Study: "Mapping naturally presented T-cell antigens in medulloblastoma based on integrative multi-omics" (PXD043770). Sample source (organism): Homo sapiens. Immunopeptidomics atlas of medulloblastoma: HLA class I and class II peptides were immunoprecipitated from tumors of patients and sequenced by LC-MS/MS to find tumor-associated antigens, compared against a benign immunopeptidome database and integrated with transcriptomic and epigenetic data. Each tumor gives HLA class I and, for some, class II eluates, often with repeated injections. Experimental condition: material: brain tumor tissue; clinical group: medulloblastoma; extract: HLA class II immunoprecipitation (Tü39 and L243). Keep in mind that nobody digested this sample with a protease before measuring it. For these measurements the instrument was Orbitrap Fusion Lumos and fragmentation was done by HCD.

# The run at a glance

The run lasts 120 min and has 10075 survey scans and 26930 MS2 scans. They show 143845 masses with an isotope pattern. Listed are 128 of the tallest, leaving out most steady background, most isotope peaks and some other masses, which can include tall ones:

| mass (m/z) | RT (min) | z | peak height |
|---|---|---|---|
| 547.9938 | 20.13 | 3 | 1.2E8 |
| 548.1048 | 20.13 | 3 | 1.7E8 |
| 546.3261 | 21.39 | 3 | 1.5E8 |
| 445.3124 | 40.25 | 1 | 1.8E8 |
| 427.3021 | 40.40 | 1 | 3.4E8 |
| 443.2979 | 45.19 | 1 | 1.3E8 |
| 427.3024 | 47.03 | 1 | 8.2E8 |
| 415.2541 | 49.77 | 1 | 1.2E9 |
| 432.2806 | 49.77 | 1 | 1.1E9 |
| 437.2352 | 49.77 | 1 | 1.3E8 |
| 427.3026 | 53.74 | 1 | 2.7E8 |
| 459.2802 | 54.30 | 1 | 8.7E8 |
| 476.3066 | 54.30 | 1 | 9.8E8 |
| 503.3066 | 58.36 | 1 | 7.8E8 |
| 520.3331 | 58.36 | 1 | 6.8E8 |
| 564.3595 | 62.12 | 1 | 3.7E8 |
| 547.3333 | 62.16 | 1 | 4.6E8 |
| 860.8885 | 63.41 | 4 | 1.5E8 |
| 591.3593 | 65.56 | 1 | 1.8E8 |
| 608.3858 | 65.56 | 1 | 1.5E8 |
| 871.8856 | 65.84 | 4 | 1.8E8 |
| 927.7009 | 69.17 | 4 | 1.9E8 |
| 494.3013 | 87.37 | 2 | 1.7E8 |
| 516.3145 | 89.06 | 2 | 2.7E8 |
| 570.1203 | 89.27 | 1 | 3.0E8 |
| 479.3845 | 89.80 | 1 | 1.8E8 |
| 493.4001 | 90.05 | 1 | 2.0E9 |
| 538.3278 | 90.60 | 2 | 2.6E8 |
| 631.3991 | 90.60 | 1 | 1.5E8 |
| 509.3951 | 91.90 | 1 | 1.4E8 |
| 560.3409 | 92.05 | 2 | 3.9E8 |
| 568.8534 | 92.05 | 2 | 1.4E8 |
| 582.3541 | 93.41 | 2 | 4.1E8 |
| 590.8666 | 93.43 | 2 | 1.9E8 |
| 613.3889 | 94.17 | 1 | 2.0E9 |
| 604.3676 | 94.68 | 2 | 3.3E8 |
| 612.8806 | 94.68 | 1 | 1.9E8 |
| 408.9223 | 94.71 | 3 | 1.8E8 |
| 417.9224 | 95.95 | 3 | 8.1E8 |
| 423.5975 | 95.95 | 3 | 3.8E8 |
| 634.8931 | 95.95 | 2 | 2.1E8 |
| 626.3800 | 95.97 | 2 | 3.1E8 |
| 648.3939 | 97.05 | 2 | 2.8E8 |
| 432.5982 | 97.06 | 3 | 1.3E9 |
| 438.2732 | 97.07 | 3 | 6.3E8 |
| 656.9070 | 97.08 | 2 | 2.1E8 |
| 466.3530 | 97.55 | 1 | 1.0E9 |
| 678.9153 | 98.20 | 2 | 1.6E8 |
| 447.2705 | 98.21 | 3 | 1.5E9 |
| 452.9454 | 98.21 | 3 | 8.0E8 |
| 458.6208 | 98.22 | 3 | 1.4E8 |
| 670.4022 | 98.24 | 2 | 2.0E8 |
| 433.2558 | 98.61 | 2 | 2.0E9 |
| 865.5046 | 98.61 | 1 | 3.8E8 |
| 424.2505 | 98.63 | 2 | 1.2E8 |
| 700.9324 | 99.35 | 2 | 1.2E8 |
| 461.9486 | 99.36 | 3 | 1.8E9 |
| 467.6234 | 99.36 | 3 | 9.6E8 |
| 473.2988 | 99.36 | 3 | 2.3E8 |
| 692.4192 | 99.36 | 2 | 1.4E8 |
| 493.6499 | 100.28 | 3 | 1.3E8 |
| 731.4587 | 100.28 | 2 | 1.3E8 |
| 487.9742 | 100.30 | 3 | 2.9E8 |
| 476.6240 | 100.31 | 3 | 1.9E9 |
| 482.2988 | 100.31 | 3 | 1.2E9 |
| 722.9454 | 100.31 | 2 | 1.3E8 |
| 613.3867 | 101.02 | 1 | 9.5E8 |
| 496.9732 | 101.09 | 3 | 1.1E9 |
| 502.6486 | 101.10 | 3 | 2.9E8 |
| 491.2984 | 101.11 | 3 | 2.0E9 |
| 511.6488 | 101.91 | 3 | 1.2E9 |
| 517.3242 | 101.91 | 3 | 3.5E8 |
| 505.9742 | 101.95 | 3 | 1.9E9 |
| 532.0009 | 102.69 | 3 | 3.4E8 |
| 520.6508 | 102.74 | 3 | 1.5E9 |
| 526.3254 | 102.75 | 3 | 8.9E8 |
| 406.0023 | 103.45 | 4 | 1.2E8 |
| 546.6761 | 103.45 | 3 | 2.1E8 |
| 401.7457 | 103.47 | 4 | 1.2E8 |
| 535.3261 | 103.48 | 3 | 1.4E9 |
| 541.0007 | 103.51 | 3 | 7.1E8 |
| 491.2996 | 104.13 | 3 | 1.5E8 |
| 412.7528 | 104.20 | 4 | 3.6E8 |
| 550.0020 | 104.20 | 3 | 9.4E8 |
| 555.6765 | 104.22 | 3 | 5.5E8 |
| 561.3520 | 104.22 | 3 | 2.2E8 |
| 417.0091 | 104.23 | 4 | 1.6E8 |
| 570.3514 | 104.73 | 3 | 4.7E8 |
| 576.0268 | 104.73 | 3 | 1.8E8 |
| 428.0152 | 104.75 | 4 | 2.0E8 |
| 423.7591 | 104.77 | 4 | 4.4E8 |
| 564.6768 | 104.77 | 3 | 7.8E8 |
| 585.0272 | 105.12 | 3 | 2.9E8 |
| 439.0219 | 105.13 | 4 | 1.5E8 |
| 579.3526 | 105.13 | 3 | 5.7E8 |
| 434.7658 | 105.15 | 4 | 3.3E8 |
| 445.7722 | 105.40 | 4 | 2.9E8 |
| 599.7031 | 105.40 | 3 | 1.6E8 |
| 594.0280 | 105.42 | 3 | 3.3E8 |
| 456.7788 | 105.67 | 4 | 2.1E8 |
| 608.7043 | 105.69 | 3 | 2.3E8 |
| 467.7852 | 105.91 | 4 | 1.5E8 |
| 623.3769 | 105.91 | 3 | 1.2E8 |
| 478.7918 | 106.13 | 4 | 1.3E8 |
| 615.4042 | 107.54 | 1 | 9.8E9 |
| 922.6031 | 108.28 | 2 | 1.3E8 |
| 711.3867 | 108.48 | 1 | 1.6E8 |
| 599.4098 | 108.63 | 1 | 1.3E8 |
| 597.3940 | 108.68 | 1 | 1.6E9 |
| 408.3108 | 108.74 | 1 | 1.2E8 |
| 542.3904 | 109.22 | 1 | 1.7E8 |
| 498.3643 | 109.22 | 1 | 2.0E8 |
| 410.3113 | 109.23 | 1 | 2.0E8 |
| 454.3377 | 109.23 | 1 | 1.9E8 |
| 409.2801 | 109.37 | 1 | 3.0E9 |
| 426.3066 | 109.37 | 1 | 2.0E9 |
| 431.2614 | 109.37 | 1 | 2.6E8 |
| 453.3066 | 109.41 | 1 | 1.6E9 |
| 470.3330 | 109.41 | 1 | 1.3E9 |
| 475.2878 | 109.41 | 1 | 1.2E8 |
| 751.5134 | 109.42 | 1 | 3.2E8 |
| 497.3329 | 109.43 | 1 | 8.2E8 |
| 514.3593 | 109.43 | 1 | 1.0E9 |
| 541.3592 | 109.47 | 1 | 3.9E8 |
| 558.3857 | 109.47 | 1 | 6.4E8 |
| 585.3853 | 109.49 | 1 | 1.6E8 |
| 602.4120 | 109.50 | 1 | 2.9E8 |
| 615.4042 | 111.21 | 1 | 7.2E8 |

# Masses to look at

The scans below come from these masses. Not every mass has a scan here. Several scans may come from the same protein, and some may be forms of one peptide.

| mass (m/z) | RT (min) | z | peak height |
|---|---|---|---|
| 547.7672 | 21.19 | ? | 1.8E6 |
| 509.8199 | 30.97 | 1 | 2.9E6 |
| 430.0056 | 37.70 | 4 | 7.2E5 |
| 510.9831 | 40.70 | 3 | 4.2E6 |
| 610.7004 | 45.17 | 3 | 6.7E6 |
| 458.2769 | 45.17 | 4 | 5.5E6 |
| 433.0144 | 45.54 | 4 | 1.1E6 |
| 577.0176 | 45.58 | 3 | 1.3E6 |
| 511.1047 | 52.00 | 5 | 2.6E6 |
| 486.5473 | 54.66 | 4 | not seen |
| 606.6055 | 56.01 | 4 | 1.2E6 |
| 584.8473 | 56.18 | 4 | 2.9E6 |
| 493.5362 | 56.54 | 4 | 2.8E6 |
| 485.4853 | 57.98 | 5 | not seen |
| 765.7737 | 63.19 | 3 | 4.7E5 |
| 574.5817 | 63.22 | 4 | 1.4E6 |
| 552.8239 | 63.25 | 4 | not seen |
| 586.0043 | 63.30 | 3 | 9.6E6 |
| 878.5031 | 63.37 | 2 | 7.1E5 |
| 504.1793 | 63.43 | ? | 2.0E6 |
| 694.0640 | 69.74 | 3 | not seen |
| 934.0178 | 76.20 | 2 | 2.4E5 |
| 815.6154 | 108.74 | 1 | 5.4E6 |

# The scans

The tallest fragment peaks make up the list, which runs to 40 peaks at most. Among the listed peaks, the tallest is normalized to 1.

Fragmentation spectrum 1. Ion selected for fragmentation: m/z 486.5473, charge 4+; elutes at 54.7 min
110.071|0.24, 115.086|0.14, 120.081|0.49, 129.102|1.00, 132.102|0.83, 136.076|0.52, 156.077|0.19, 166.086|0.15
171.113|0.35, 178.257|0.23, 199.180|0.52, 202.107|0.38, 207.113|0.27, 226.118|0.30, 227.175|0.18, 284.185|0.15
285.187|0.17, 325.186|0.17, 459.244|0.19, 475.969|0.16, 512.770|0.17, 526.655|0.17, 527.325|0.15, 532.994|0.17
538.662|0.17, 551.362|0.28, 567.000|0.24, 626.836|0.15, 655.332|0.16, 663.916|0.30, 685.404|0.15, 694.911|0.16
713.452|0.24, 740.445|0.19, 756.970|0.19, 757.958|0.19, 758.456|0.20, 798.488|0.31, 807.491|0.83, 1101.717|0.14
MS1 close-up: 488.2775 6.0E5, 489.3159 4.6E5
What it could be:
* LLVRYTKKVPQVSTPTL | 90%
Annotation:
mz,ion
132.102,y1
227.175,b2
1101.717,b9
551.362,b9²⁺
663.916,b11²⁺
713.452,b12²⁺
475.969,b12³⁺
756.970,b13²⁺
807.491,b14²⁺
538.662,b14³⁺
798.488,b14-H2O²⁺
199.180,a2
226.118,int PQ
325.186,int VPQ
136.076,immonium Y

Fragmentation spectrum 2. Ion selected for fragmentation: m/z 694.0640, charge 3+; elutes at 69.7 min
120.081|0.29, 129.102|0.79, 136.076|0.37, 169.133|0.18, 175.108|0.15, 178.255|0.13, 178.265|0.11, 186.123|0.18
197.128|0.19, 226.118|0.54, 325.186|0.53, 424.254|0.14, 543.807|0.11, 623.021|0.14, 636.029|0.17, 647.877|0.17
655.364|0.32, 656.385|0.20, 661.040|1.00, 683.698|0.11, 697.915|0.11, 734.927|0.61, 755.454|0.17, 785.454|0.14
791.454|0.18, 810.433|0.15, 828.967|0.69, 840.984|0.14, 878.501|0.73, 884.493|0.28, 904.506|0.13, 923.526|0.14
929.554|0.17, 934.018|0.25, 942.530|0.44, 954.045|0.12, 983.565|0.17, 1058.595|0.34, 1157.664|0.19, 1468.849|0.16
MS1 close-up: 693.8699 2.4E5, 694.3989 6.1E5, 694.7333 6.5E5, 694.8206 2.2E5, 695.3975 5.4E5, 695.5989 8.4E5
What it could be:
* VPQVSTPTLVEVSRNLGKVG | 99%
Annotation:
mz,ion
175.108,y2
929.554,y9
1058.595,y10
1157.664,y11
1468.849,y14
734.927,y14²⁺
785.454,y15²⁺
828.967,y16²⁺
878.501,y17²⁺
942.530,y18²⁺
661.040,y19³⁺
197.128,b2
325.186,b3
424.254,b4
810.433,b8
923.526,b9
934.018,y18-NH3²⁺
169.133,a2
186.123,int GK
226.118,int PQ

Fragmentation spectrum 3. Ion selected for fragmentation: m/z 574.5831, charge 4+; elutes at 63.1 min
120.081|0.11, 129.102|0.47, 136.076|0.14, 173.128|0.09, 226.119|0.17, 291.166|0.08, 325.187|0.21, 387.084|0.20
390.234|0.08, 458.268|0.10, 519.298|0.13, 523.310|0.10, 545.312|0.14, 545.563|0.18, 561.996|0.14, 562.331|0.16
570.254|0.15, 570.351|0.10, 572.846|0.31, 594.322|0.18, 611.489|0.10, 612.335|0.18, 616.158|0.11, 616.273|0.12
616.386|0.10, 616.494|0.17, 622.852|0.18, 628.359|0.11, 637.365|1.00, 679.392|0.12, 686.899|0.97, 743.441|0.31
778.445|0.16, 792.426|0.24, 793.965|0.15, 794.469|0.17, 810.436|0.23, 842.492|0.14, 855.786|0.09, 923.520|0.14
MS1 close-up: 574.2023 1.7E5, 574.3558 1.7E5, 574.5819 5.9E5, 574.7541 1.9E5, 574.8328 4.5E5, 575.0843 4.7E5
Compared with scan 2, the neutral mass is about 215.13 Da heavier. Recurring here: scan 2's b3, b8 and b9. Moved by the same mass, divided by the ion's charge: that scan's y2 to 390.234 (y4 here), y14²⁺ to 842.492 (y16²⁺ here).
What it could be:
* VPQVSTPTLVEVSRNLGKVGSK | 90%
Annotation:
mz,ion
291.166,y3
390.234,y4
523.310,y10²⁺
572.846,y11²⁺
637.365,y12²⁺
686.899,y13²⁺
458.268,y13³⁺
743.441,y14²⁺
793.965,y15²⁺
842.492,y16²⁺
561.996,y16³⁺
325.187,b3
612.335,b6
810.436,b8
923.520,b9
129.102,y1-H2O
628.359,y12-H2O²⁺
594.322,b6-H2O
792.426,b8-H2O
226.119,int PQ
562.331,y16³⁺+i
794.469,y15²⁺+i

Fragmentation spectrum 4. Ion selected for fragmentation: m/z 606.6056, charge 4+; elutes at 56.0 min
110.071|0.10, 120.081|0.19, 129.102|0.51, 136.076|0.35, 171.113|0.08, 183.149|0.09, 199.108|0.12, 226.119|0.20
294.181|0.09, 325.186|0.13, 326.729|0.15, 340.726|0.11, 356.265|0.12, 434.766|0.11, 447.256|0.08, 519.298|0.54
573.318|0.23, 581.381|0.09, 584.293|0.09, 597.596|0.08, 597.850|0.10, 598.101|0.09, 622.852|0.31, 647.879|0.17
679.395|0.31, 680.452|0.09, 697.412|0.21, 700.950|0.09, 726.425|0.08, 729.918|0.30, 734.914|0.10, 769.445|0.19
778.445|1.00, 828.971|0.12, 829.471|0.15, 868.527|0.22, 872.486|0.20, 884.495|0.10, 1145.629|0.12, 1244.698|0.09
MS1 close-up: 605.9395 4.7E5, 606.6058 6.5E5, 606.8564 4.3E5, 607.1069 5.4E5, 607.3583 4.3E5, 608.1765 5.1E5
What it could be:
* KKVPQVSTPTLVEVSRNLGKVGS | 99%
Annotation:
mz,ion
447.256,y5
1145.629,y11
573.318,y11²⁺
1244.698,y12
622.852,y12²⁺
679.395,y13²⁺
729.918,y14²⁺
778.445,y15²⁺
519.298,y15³⁺
828.971,y16²⁺
872.486,y17²⁺
129.102,b2²⁺
356.265,b3
581.381,b5
680.452,b6
340.726,b6²⁺
868.527,b8
434.766,b8²⁺
769.445,y15-H2O²⁺
171.113,int LG
199.108,int TP
226.119,int PQ
325.186,int VPQ
829.471,y16²⁺+i

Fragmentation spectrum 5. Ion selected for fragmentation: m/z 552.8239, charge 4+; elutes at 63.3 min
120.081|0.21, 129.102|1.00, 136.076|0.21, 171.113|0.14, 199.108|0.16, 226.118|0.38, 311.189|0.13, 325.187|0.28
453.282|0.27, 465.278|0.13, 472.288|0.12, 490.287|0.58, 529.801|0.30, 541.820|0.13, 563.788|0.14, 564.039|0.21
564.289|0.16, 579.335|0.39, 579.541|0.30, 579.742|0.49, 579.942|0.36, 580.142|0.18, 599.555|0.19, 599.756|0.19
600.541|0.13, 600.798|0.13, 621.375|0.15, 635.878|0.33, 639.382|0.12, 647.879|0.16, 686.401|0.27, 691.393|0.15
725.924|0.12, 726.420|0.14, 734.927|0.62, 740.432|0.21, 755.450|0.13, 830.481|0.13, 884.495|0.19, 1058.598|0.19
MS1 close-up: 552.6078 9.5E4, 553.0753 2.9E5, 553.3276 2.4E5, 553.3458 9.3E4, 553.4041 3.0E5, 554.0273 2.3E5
Relative to scan 2, the neutral mass is about 128.10 Da heavier. The peaks in common include that scan's y10 and y14²⁺. Moved by the same mass: scan 2's b3 to 453.282 (b4 here).
What it could be:
* KVPQVSTPTLVEVSRNLGKVG | 90%
Annotation:
mz,ion
830.481,y8
465.278,y9²⁺
1058.598,y10
529.801,y10²⁺
579.335,y11²⁺
635.878,y12²⁺
686.401,y13²⁺
734.927,y14²⁺
490.287,y14³⁺
453.282,b4
639.382,b6
740.432,b7
726.420,y7-NH3
725.924,y14-H2O²⁺
621.375,b6-H2O
311.189,b6-H2O²⁺
171.113,int LG
199.108,int TP
226.118,int PQ
325.187,int VPQ

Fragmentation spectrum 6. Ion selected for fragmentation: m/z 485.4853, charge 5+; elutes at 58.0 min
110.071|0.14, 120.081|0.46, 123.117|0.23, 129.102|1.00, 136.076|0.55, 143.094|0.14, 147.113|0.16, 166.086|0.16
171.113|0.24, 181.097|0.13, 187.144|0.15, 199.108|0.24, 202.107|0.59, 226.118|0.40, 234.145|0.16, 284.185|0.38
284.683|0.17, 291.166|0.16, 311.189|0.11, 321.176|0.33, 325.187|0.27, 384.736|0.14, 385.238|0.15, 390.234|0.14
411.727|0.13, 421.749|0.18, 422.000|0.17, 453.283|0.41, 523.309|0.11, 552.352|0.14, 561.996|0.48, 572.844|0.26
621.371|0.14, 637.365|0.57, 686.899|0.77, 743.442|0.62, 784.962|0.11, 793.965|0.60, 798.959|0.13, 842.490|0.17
Compared with scan 3, the neutral mass is about 128.09 Da heavier. Shared peaks include that scan's y10²⁺, y11²⁺, y12²⁺, y13²⁺, y14²⁺, y15²⁺, y16²⁺ and y16³⁺. Moved by the same mass: that scan's b3 to 453.283 (b4 here).
What it could be:
* KVPQVSTPTLVEVSRNLGKVGSK | 99%
Annotation:
mz,ion
147.113,y1
234.145,y2
291.166,y3
390.234,y4
523.309,y10²⁺
572.844,y11²⁺
637.365,y12²⁺
686.899,y13²⁺
743.442,y14²⁺
793.965,y15²⁺
842.490,y16²⁺
561.996,y16³⁺
453.283,b4
552.352,b5
129.102,y1-H2O
784.962,y15-H2O²⁺
621.371,b6-H2O
311.189,b6-H2O²⁺
171.113,int LG
181.097,int TP-H2O
199.108,int TP
226.118,int PQ
325.187,int VPQ

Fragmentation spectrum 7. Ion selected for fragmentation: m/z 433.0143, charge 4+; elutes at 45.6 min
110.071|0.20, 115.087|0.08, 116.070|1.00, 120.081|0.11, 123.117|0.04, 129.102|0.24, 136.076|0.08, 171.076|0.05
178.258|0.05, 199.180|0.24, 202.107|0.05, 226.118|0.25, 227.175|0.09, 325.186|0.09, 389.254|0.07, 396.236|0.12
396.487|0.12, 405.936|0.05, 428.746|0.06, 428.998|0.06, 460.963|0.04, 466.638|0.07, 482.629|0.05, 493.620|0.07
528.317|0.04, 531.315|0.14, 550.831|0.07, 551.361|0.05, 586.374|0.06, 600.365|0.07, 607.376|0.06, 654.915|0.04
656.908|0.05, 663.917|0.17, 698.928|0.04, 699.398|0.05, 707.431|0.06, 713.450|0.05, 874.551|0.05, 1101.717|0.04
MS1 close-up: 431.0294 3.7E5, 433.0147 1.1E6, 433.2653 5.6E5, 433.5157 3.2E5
Relative to scan 1, the neutral mass is about 214.13 Da lighter. Shared peaks include scan 1's b2, b9, b9²⁺, b11²⁺ and b12²⁺.
What it could be:
* LLVRYTKKVPQVSTP | 90%
Annotation:
mz,ion
116.070,y1
227.175,b2
874.551,b7
1101.717,b9
551.361,b9²⁺
663.917,b11²⁺
713.450,b12²⁺
654.915,b11-H2O²⁺
199.180,a2
226.118,int PQ
325.186,int VPQ
136.076,immonium Y

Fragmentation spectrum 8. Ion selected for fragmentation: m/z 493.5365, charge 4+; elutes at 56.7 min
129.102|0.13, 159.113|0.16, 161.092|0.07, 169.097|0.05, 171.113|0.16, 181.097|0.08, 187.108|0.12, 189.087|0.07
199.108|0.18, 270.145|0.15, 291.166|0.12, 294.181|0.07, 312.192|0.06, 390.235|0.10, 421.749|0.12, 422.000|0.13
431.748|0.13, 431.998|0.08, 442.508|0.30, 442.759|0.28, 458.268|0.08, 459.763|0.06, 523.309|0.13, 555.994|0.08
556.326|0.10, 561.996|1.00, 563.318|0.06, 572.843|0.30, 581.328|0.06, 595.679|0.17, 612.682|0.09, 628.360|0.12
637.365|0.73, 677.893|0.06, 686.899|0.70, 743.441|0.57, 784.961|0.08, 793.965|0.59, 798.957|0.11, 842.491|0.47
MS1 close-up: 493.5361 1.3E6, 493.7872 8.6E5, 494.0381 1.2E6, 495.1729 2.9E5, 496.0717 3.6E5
Compared with scan 3, the neutral mass is about 324.19 Da lighter. Recurring here: that scan's y11²⁺, y12²⁺, y13²⁺, y13³⁺, y14²⁺, y15²⁺, y16²⁺ and y16³⁺.
What it could be:
* VSTPTLVEVSRNLGKVGSK | 99%
Annotation:
mz,ion
291.166,y3
390.235,y4
523.309,y10²⁺
572.843,y11²⁺
637.365,y12²⁺
686.899,y13²⁺
458.268,y13³⁺
743.441,y14²⁺
793.965,y15²⁺
842.491,y16²⁺
561.996,y16³⁺
421.749,y16⁴⁺
595.679,y17³⁺
187.108,b2
129.102,y1-H2O
628.360,y12-H2O²⁺
677.893,y13-H2O²⁺
784.961,y15-H2O²⁺
169.097,b2-H2O
270.145,b3-H2O
581.328,b6-H2O
159.113,a2
161.092,int ST-CO
171.113,int LG
181.097,int TP-H2O
189.087,int ST
199.108,int TP
294.181,int PTL-H2O
312.192,int PTL
422.000,y16⁴⁺+i

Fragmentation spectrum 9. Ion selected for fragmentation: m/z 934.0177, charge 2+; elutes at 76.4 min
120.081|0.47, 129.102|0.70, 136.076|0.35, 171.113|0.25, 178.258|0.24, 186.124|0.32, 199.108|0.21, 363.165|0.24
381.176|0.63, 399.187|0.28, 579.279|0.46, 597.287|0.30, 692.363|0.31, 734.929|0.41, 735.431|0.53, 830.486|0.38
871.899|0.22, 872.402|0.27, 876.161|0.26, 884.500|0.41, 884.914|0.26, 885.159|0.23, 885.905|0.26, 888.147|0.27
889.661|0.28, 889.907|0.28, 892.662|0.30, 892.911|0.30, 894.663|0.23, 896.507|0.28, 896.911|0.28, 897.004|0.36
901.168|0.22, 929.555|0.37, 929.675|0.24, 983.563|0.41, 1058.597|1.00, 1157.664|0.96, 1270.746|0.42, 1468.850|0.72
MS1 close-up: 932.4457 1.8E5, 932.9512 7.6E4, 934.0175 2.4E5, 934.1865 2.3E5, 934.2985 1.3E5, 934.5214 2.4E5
Against scan 2, the neutral mass is about 213.15 Da lighter. Recurring here: scan 2's y9, y10, y11, y14 and y14²⁺. Moved by the same mass: that scan's b8 to 597.287 (b6 here).
What it could be:
* (pyro)-QVSTPTLVEVSRNLGKVG | 90%
Annotation:
mz,ion
830.486,y8
929.555,y9
1058.597,y10
1157.664,y11
1270.746,y12
1468.850,y14
734.929,y14²⁺
399.187,b4
597.287,b6
896.507,b17²⁺
381.176,b4-H2O
579.279,b6-H2O
692.363,b7-H2O
171.113,int LG
186.124,int GK
199.108,int TP
735.431,y14²⁺+i
897.004,b17²⁺+i

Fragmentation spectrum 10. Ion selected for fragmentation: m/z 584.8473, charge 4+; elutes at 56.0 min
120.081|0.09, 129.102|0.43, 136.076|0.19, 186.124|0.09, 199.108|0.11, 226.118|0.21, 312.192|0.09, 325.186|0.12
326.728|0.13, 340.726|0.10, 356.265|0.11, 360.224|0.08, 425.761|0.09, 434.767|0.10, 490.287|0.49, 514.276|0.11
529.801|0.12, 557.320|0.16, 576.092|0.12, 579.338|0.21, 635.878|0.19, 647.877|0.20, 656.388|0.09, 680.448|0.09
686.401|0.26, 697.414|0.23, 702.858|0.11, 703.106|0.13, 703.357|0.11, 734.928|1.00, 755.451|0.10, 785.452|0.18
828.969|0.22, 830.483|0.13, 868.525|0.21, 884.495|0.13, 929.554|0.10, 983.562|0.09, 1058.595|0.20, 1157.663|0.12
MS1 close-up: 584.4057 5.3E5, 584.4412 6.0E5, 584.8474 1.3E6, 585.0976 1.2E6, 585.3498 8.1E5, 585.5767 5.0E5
Against scan 4, this peptide measures about 87.03 Da lighter. Shared peaks include scan 4's b2²⁺, b3, b6, b6²⁺, b8 and b8²⁺. Shifted by that mass, divided by the ion's charge: that scan's y5 to 360.224 (y4 here), y11 to 1058.595 (y10 here), y11²⁺ to 529.801 (y10²⁺ here), y12 to 1157.663 (y11 here), y12²⁺ to 579.338 (y11²⁺ here).
What it could be:
* KKVPQVSTPTLVEVSRNLGKVG | 99%
Annotation:
mz,ion
360.224,y4
830.483,y8
929.554,y9
1058.595,y10
529.801,y10²⁺
1157.663,y11
579.338,y11²⁺
635.878,y12²⁺
686.401,y13²⁺
734.928,y14²⁺
490.287,y14³⁺
785.452,y15²⁺
828.969,y16²⁺
129.102,b2²⁺
356.265,b3
680.448,b6
340.726,b6²⁺
868.525,b8
434.767,b8²⁺
425.761,b8-H2O²⁺
186.124,int GK
199.108,int TP
226.118,int PQ
312.192,int PTL
325.186,int VPQ

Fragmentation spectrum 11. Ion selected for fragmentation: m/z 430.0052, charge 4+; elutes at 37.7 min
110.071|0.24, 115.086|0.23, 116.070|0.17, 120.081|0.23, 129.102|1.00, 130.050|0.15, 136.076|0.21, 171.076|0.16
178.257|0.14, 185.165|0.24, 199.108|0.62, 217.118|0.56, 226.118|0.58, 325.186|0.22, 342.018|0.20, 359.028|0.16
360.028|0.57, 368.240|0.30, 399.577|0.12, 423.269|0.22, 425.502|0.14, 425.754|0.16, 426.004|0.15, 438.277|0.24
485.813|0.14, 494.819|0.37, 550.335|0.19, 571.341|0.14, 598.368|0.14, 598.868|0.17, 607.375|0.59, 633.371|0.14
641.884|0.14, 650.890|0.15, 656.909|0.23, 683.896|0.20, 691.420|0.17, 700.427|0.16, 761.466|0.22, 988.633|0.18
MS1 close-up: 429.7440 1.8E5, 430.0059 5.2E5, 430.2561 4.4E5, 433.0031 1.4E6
What it could be:
* LVRYTKKVPQVSTPT | 99%
Annotation:
mz,ion
217.118,y2
633.371,b5
761.466,b6
988.633,b8
494.819,b8²⁺
607.375,b10²⁺
656.909,b11²⁺
438.277,b11³⁺
700.427,b12²⁺
199.108,y2-H2O
485.813,b8-H2O²⁺
598.368,b10-H2O²⁺
598.868,b10-NH3²⁺
691.420,b12-H2O²⁺
185.165,a2
425.502,prec-H2O⁴⁺
425.754,prec-NH3⁴⁺
226.118,int PQ
325.186,int VPQ
136.076,immonium Y
426.004,prec-NH3⁴⁺+i

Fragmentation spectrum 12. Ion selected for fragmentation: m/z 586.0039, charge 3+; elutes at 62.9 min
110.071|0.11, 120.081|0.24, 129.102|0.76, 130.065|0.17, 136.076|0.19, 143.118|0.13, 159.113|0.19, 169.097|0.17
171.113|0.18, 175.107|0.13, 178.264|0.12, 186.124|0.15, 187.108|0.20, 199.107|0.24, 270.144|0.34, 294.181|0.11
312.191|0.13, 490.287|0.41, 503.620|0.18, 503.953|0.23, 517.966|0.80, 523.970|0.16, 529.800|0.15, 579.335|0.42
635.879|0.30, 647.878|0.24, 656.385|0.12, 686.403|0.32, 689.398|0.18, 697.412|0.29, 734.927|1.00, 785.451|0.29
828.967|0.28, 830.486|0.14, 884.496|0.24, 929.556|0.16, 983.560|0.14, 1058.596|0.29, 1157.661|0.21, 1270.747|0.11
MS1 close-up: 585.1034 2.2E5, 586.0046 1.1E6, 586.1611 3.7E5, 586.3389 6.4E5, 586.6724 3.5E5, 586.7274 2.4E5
Compared with scan 8, the neutral mass is about 215.13 Da lighter. Recurring here: that scan's b2. Moved by the same mass, divided by the ion's charge: scan 8's y4 to 175.107 (y2 here), y12²⁺ to 529.800 (y10²⁺ here), y13²⁺ to 579.335 (y11²⁺ here), y14²⁺ to 635.879 (y12²⁺ here), y15²⁺ to 686.403 (y13²⁺ here).
What it could be:
* VSTPTLVEVSRNLGKVG | 99%
Annotation:
mz,ion
175.107,y2
294.181,y6²⁺
830.486,y8
929.556,y9
1058.596,y10
529.800,y10²⁺
1157.661,y11
579.335,y11²⁺
1270.747,y12
635.879,y12²⁺
686.403,y13²⁺
734.927,y14²⁺
490.287,y14³⁺
785.451,y15²⁺
523.970,y15³⁺
828.967,y16²⁺
187.108,b2
169.097,b2-H2O
270.144,b3-H2O
159.113,a2
143.118,int LG-CO
171.113,int LG
186.124,int GK
199.107,int TP
312.191,int PTL

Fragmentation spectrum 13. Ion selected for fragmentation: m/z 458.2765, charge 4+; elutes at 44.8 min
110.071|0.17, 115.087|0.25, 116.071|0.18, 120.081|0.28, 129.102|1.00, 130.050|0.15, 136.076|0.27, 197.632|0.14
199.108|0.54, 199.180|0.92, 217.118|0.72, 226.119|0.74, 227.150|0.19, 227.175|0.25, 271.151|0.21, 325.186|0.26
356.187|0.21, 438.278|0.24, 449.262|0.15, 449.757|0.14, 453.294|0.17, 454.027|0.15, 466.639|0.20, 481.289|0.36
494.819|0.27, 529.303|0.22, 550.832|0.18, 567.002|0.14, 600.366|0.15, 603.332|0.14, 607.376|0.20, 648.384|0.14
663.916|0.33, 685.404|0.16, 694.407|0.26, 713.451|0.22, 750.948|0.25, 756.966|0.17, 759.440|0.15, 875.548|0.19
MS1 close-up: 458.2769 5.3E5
Compared with scan 7, this peptide measures about 101.05 Da heavier. The peaks in common include that scan's b2, b11²⁺ and b12²⁺. Shifted by that mass: scan 7's y1 to 217.118 (y2 here).
What it could be:
* LLVRYTKKVPQVSTPT | 90%
Annotation:
mz,ion
217.118,y2
227.175,b2
663.916,b11²⁺
713.451,b12²⁺
756.966,b13²⁺
199.108,y2-H2O
199.180,a2
325.186,int VPQ
136.076,immonium Y

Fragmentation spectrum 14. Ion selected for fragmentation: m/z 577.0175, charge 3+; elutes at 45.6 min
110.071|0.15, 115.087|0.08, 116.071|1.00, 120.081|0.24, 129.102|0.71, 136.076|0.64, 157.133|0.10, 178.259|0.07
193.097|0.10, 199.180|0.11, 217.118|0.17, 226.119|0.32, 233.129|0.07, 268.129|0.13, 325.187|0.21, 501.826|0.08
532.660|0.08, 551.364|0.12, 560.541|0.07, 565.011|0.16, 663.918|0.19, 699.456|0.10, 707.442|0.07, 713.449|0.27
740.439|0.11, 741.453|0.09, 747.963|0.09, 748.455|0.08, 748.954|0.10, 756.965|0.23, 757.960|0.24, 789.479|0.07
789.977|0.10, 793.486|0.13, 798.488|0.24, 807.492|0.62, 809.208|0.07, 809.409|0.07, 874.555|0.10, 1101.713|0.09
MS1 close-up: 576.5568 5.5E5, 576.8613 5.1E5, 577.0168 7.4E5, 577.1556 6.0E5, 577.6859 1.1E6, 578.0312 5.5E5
The same neutral mass as scan 7, in a different charge state and at about the same time. Shared peaks include that scan's b7, b9, b9²⁺, b11²⁺, b12²⁺ and y1.
What it could be:
* LLVRYTKKVPQVSTP | 99%
Annotation:
mz,ion
116.071,y1
217.118,y2
874.555,b7
501.826,b8²⁺
1101.713,b9
551.364,b9²⁺
663.918,b11²⁺
713.449,b12²⁺
756.965,b13²⁺
807.492,b14²⁺
747.963,b13-H2O²⁺
748.455,b13-NH3²⁺
798.488,b14-H2O²⁺
199.180,a2
226.119,int PQ
325.187,int VPQ
136.076,immonium Y
748.954,b13-NH3²⁺+i

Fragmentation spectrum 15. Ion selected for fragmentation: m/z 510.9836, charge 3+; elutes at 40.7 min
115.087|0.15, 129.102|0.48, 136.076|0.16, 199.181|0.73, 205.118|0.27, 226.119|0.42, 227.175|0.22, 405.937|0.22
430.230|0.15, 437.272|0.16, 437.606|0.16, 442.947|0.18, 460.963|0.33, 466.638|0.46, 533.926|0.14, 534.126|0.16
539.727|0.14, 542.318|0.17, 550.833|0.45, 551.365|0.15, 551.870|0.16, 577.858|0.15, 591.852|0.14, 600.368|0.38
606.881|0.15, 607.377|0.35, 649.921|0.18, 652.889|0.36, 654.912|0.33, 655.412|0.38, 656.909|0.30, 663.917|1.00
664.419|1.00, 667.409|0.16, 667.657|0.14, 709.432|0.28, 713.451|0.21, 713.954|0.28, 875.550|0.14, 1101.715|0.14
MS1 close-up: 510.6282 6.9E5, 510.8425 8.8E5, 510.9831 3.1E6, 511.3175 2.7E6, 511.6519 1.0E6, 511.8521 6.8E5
Relative to scan 7, this peptide measures about 198.10 Da lighter. Recurring here: scan 7's b2, b9, b9²⁺, b11²⁺ and b12²⁺.
What it could be:
* LLVRYTKKVPQVS | 90%
Annotation:
mz,ion
205.118,y2
430.230,y4
652.889,y11²⁺
709.432,y12²⁺
227.175,b2
1101.715,b9
551.365,b9²⁺
663.917,b11²⁺
713.451,b12²⁺
654.912,b11-H2O²⁺
199.181,a2
136.076,immonium Y
551.870,b9²⁺+i
655.412,b11-H2O²⁺+i
664.419,b11²⁺+i
713.954,b12²⁺+i

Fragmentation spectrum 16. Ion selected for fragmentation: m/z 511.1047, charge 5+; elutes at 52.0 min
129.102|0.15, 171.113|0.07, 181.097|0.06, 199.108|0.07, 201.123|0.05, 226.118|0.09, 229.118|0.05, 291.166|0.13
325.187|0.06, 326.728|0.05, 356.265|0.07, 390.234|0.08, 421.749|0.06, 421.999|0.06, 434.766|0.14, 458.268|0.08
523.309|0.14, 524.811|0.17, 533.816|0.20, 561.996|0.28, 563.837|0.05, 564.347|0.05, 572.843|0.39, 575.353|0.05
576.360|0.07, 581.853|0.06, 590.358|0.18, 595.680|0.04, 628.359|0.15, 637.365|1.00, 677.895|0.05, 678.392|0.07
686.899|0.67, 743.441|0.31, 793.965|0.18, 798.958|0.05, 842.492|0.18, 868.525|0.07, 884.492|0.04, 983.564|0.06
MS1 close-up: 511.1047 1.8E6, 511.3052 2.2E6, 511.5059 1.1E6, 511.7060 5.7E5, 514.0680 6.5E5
Compared with scan 4, the neutral mass is about 128.09 Da heavier. The peaks in common include scan 4's b2²⁺, b3, b8 and b8²⁺. Shifted by that mass, divided by the ion's charge: that scan's y5 to 575.353 (y6 here), y11²⁺ to 637.365 (y12²⁺ here), y12²⁺ to 686.899 (y13²⁺ here), y13²⁺ to 743.441 (y14²⁺ here), y14²⁺ to 793.965 (y15²⁺ here).
What it could be:
* KKVPQVSTPTLVEVSRNLGKVGSK | 99%
Annotation:
mz,ion
291.166,y3
390.234,y4
575.353,y6
523.309,y10²⁺
572.843,y11²⁺
637.365,y12²⁺
686.899,y13²⁺
458.268,y13³⁺
743.441,y14²⁺
793.965,y15²⁺
842.492,y16²⁺
561.996,y16³⁺
595.680,y17³⁺
129.102,b2²⁺
356.265,b3
868.525,b8
434.766,b8²⁺
533.816,b10²⁺
590.358,b11²⁺
563.837,y11-H2O²⁺
628.359,y12-H2O²⁺
677.895,y13-H2O²⁺
678.392,y13-NH3²⁺
564.347,b5-NH3
524.811,b10-H2O²⁺
171.113,int LG
181.097,int TP-H2O
199.108,int TP
201.123,int VE-CO
226.118,int PQ
229.118,int VE
325.187,int VPQ

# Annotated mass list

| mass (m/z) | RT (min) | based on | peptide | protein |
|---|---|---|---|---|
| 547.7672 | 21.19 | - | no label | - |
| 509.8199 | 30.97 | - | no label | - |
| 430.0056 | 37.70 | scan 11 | LVRYTKKVPQVSTPT | ALB |
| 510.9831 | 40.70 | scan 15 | LLVRYTKKVPQVS | ALB |
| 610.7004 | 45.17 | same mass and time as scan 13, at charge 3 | LLVRYTKKVPQVSTPT | ALB |
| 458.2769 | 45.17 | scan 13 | LLVRYTKKVPQVSTPT | ALB |
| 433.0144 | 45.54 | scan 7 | LLVRYTKKVPQVSTP | ALB |
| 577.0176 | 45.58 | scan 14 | LLVRYTKKVPQVSTP | ALB |
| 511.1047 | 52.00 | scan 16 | KKVPQVSTPTLVEVSRNLGKVGSK | ALB |
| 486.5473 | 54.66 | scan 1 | LLVRYTKKVPQVSTPTL | ALB |
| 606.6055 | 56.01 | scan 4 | KKVPQVSTPTLVEVSRNLGKVGS | ALB |
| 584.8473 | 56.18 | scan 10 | KKVPQVSTPTLVEVSRNLGKVG | ALB |
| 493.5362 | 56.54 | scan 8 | VSTPTLVEVSRNLGKVGSK | ALB |
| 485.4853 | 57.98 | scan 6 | KVPQVSTPTLVEVSRNLGKVGSK | ALB |
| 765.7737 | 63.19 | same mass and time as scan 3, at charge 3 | VPQVSTPTLVEVSRNLGKVGSK | ALB |
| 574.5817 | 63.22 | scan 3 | VPQVSTPTLVEVSRNLGKVGSK | ALB |
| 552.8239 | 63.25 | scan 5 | KVPQVSTPTLVEVSRNLGKVG | ALB |
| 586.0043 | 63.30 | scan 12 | VSTPTLVEVSRNLGKVG | ALB |
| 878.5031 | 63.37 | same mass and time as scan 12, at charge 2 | VSTPTLVEVSRNLGKVG | ALB |
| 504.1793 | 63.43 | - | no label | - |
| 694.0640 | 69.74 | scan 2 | VPQVSTPTLVEVSRNLGKVG | ALB |
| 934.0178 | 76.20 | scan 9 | (pyro)-QVSTPTLVEVSRNLGKVG | ALB |
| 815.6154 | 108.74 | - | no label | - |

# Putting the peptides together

- Scans 1, 2, 3, 4, 5, 6, 7, 8, 9, 10, 11, 12, 13, 14, 15 and 16: 15 peptides of Albumin (ALB, P02768). These scans cover residues 431-460 of its 609 residues.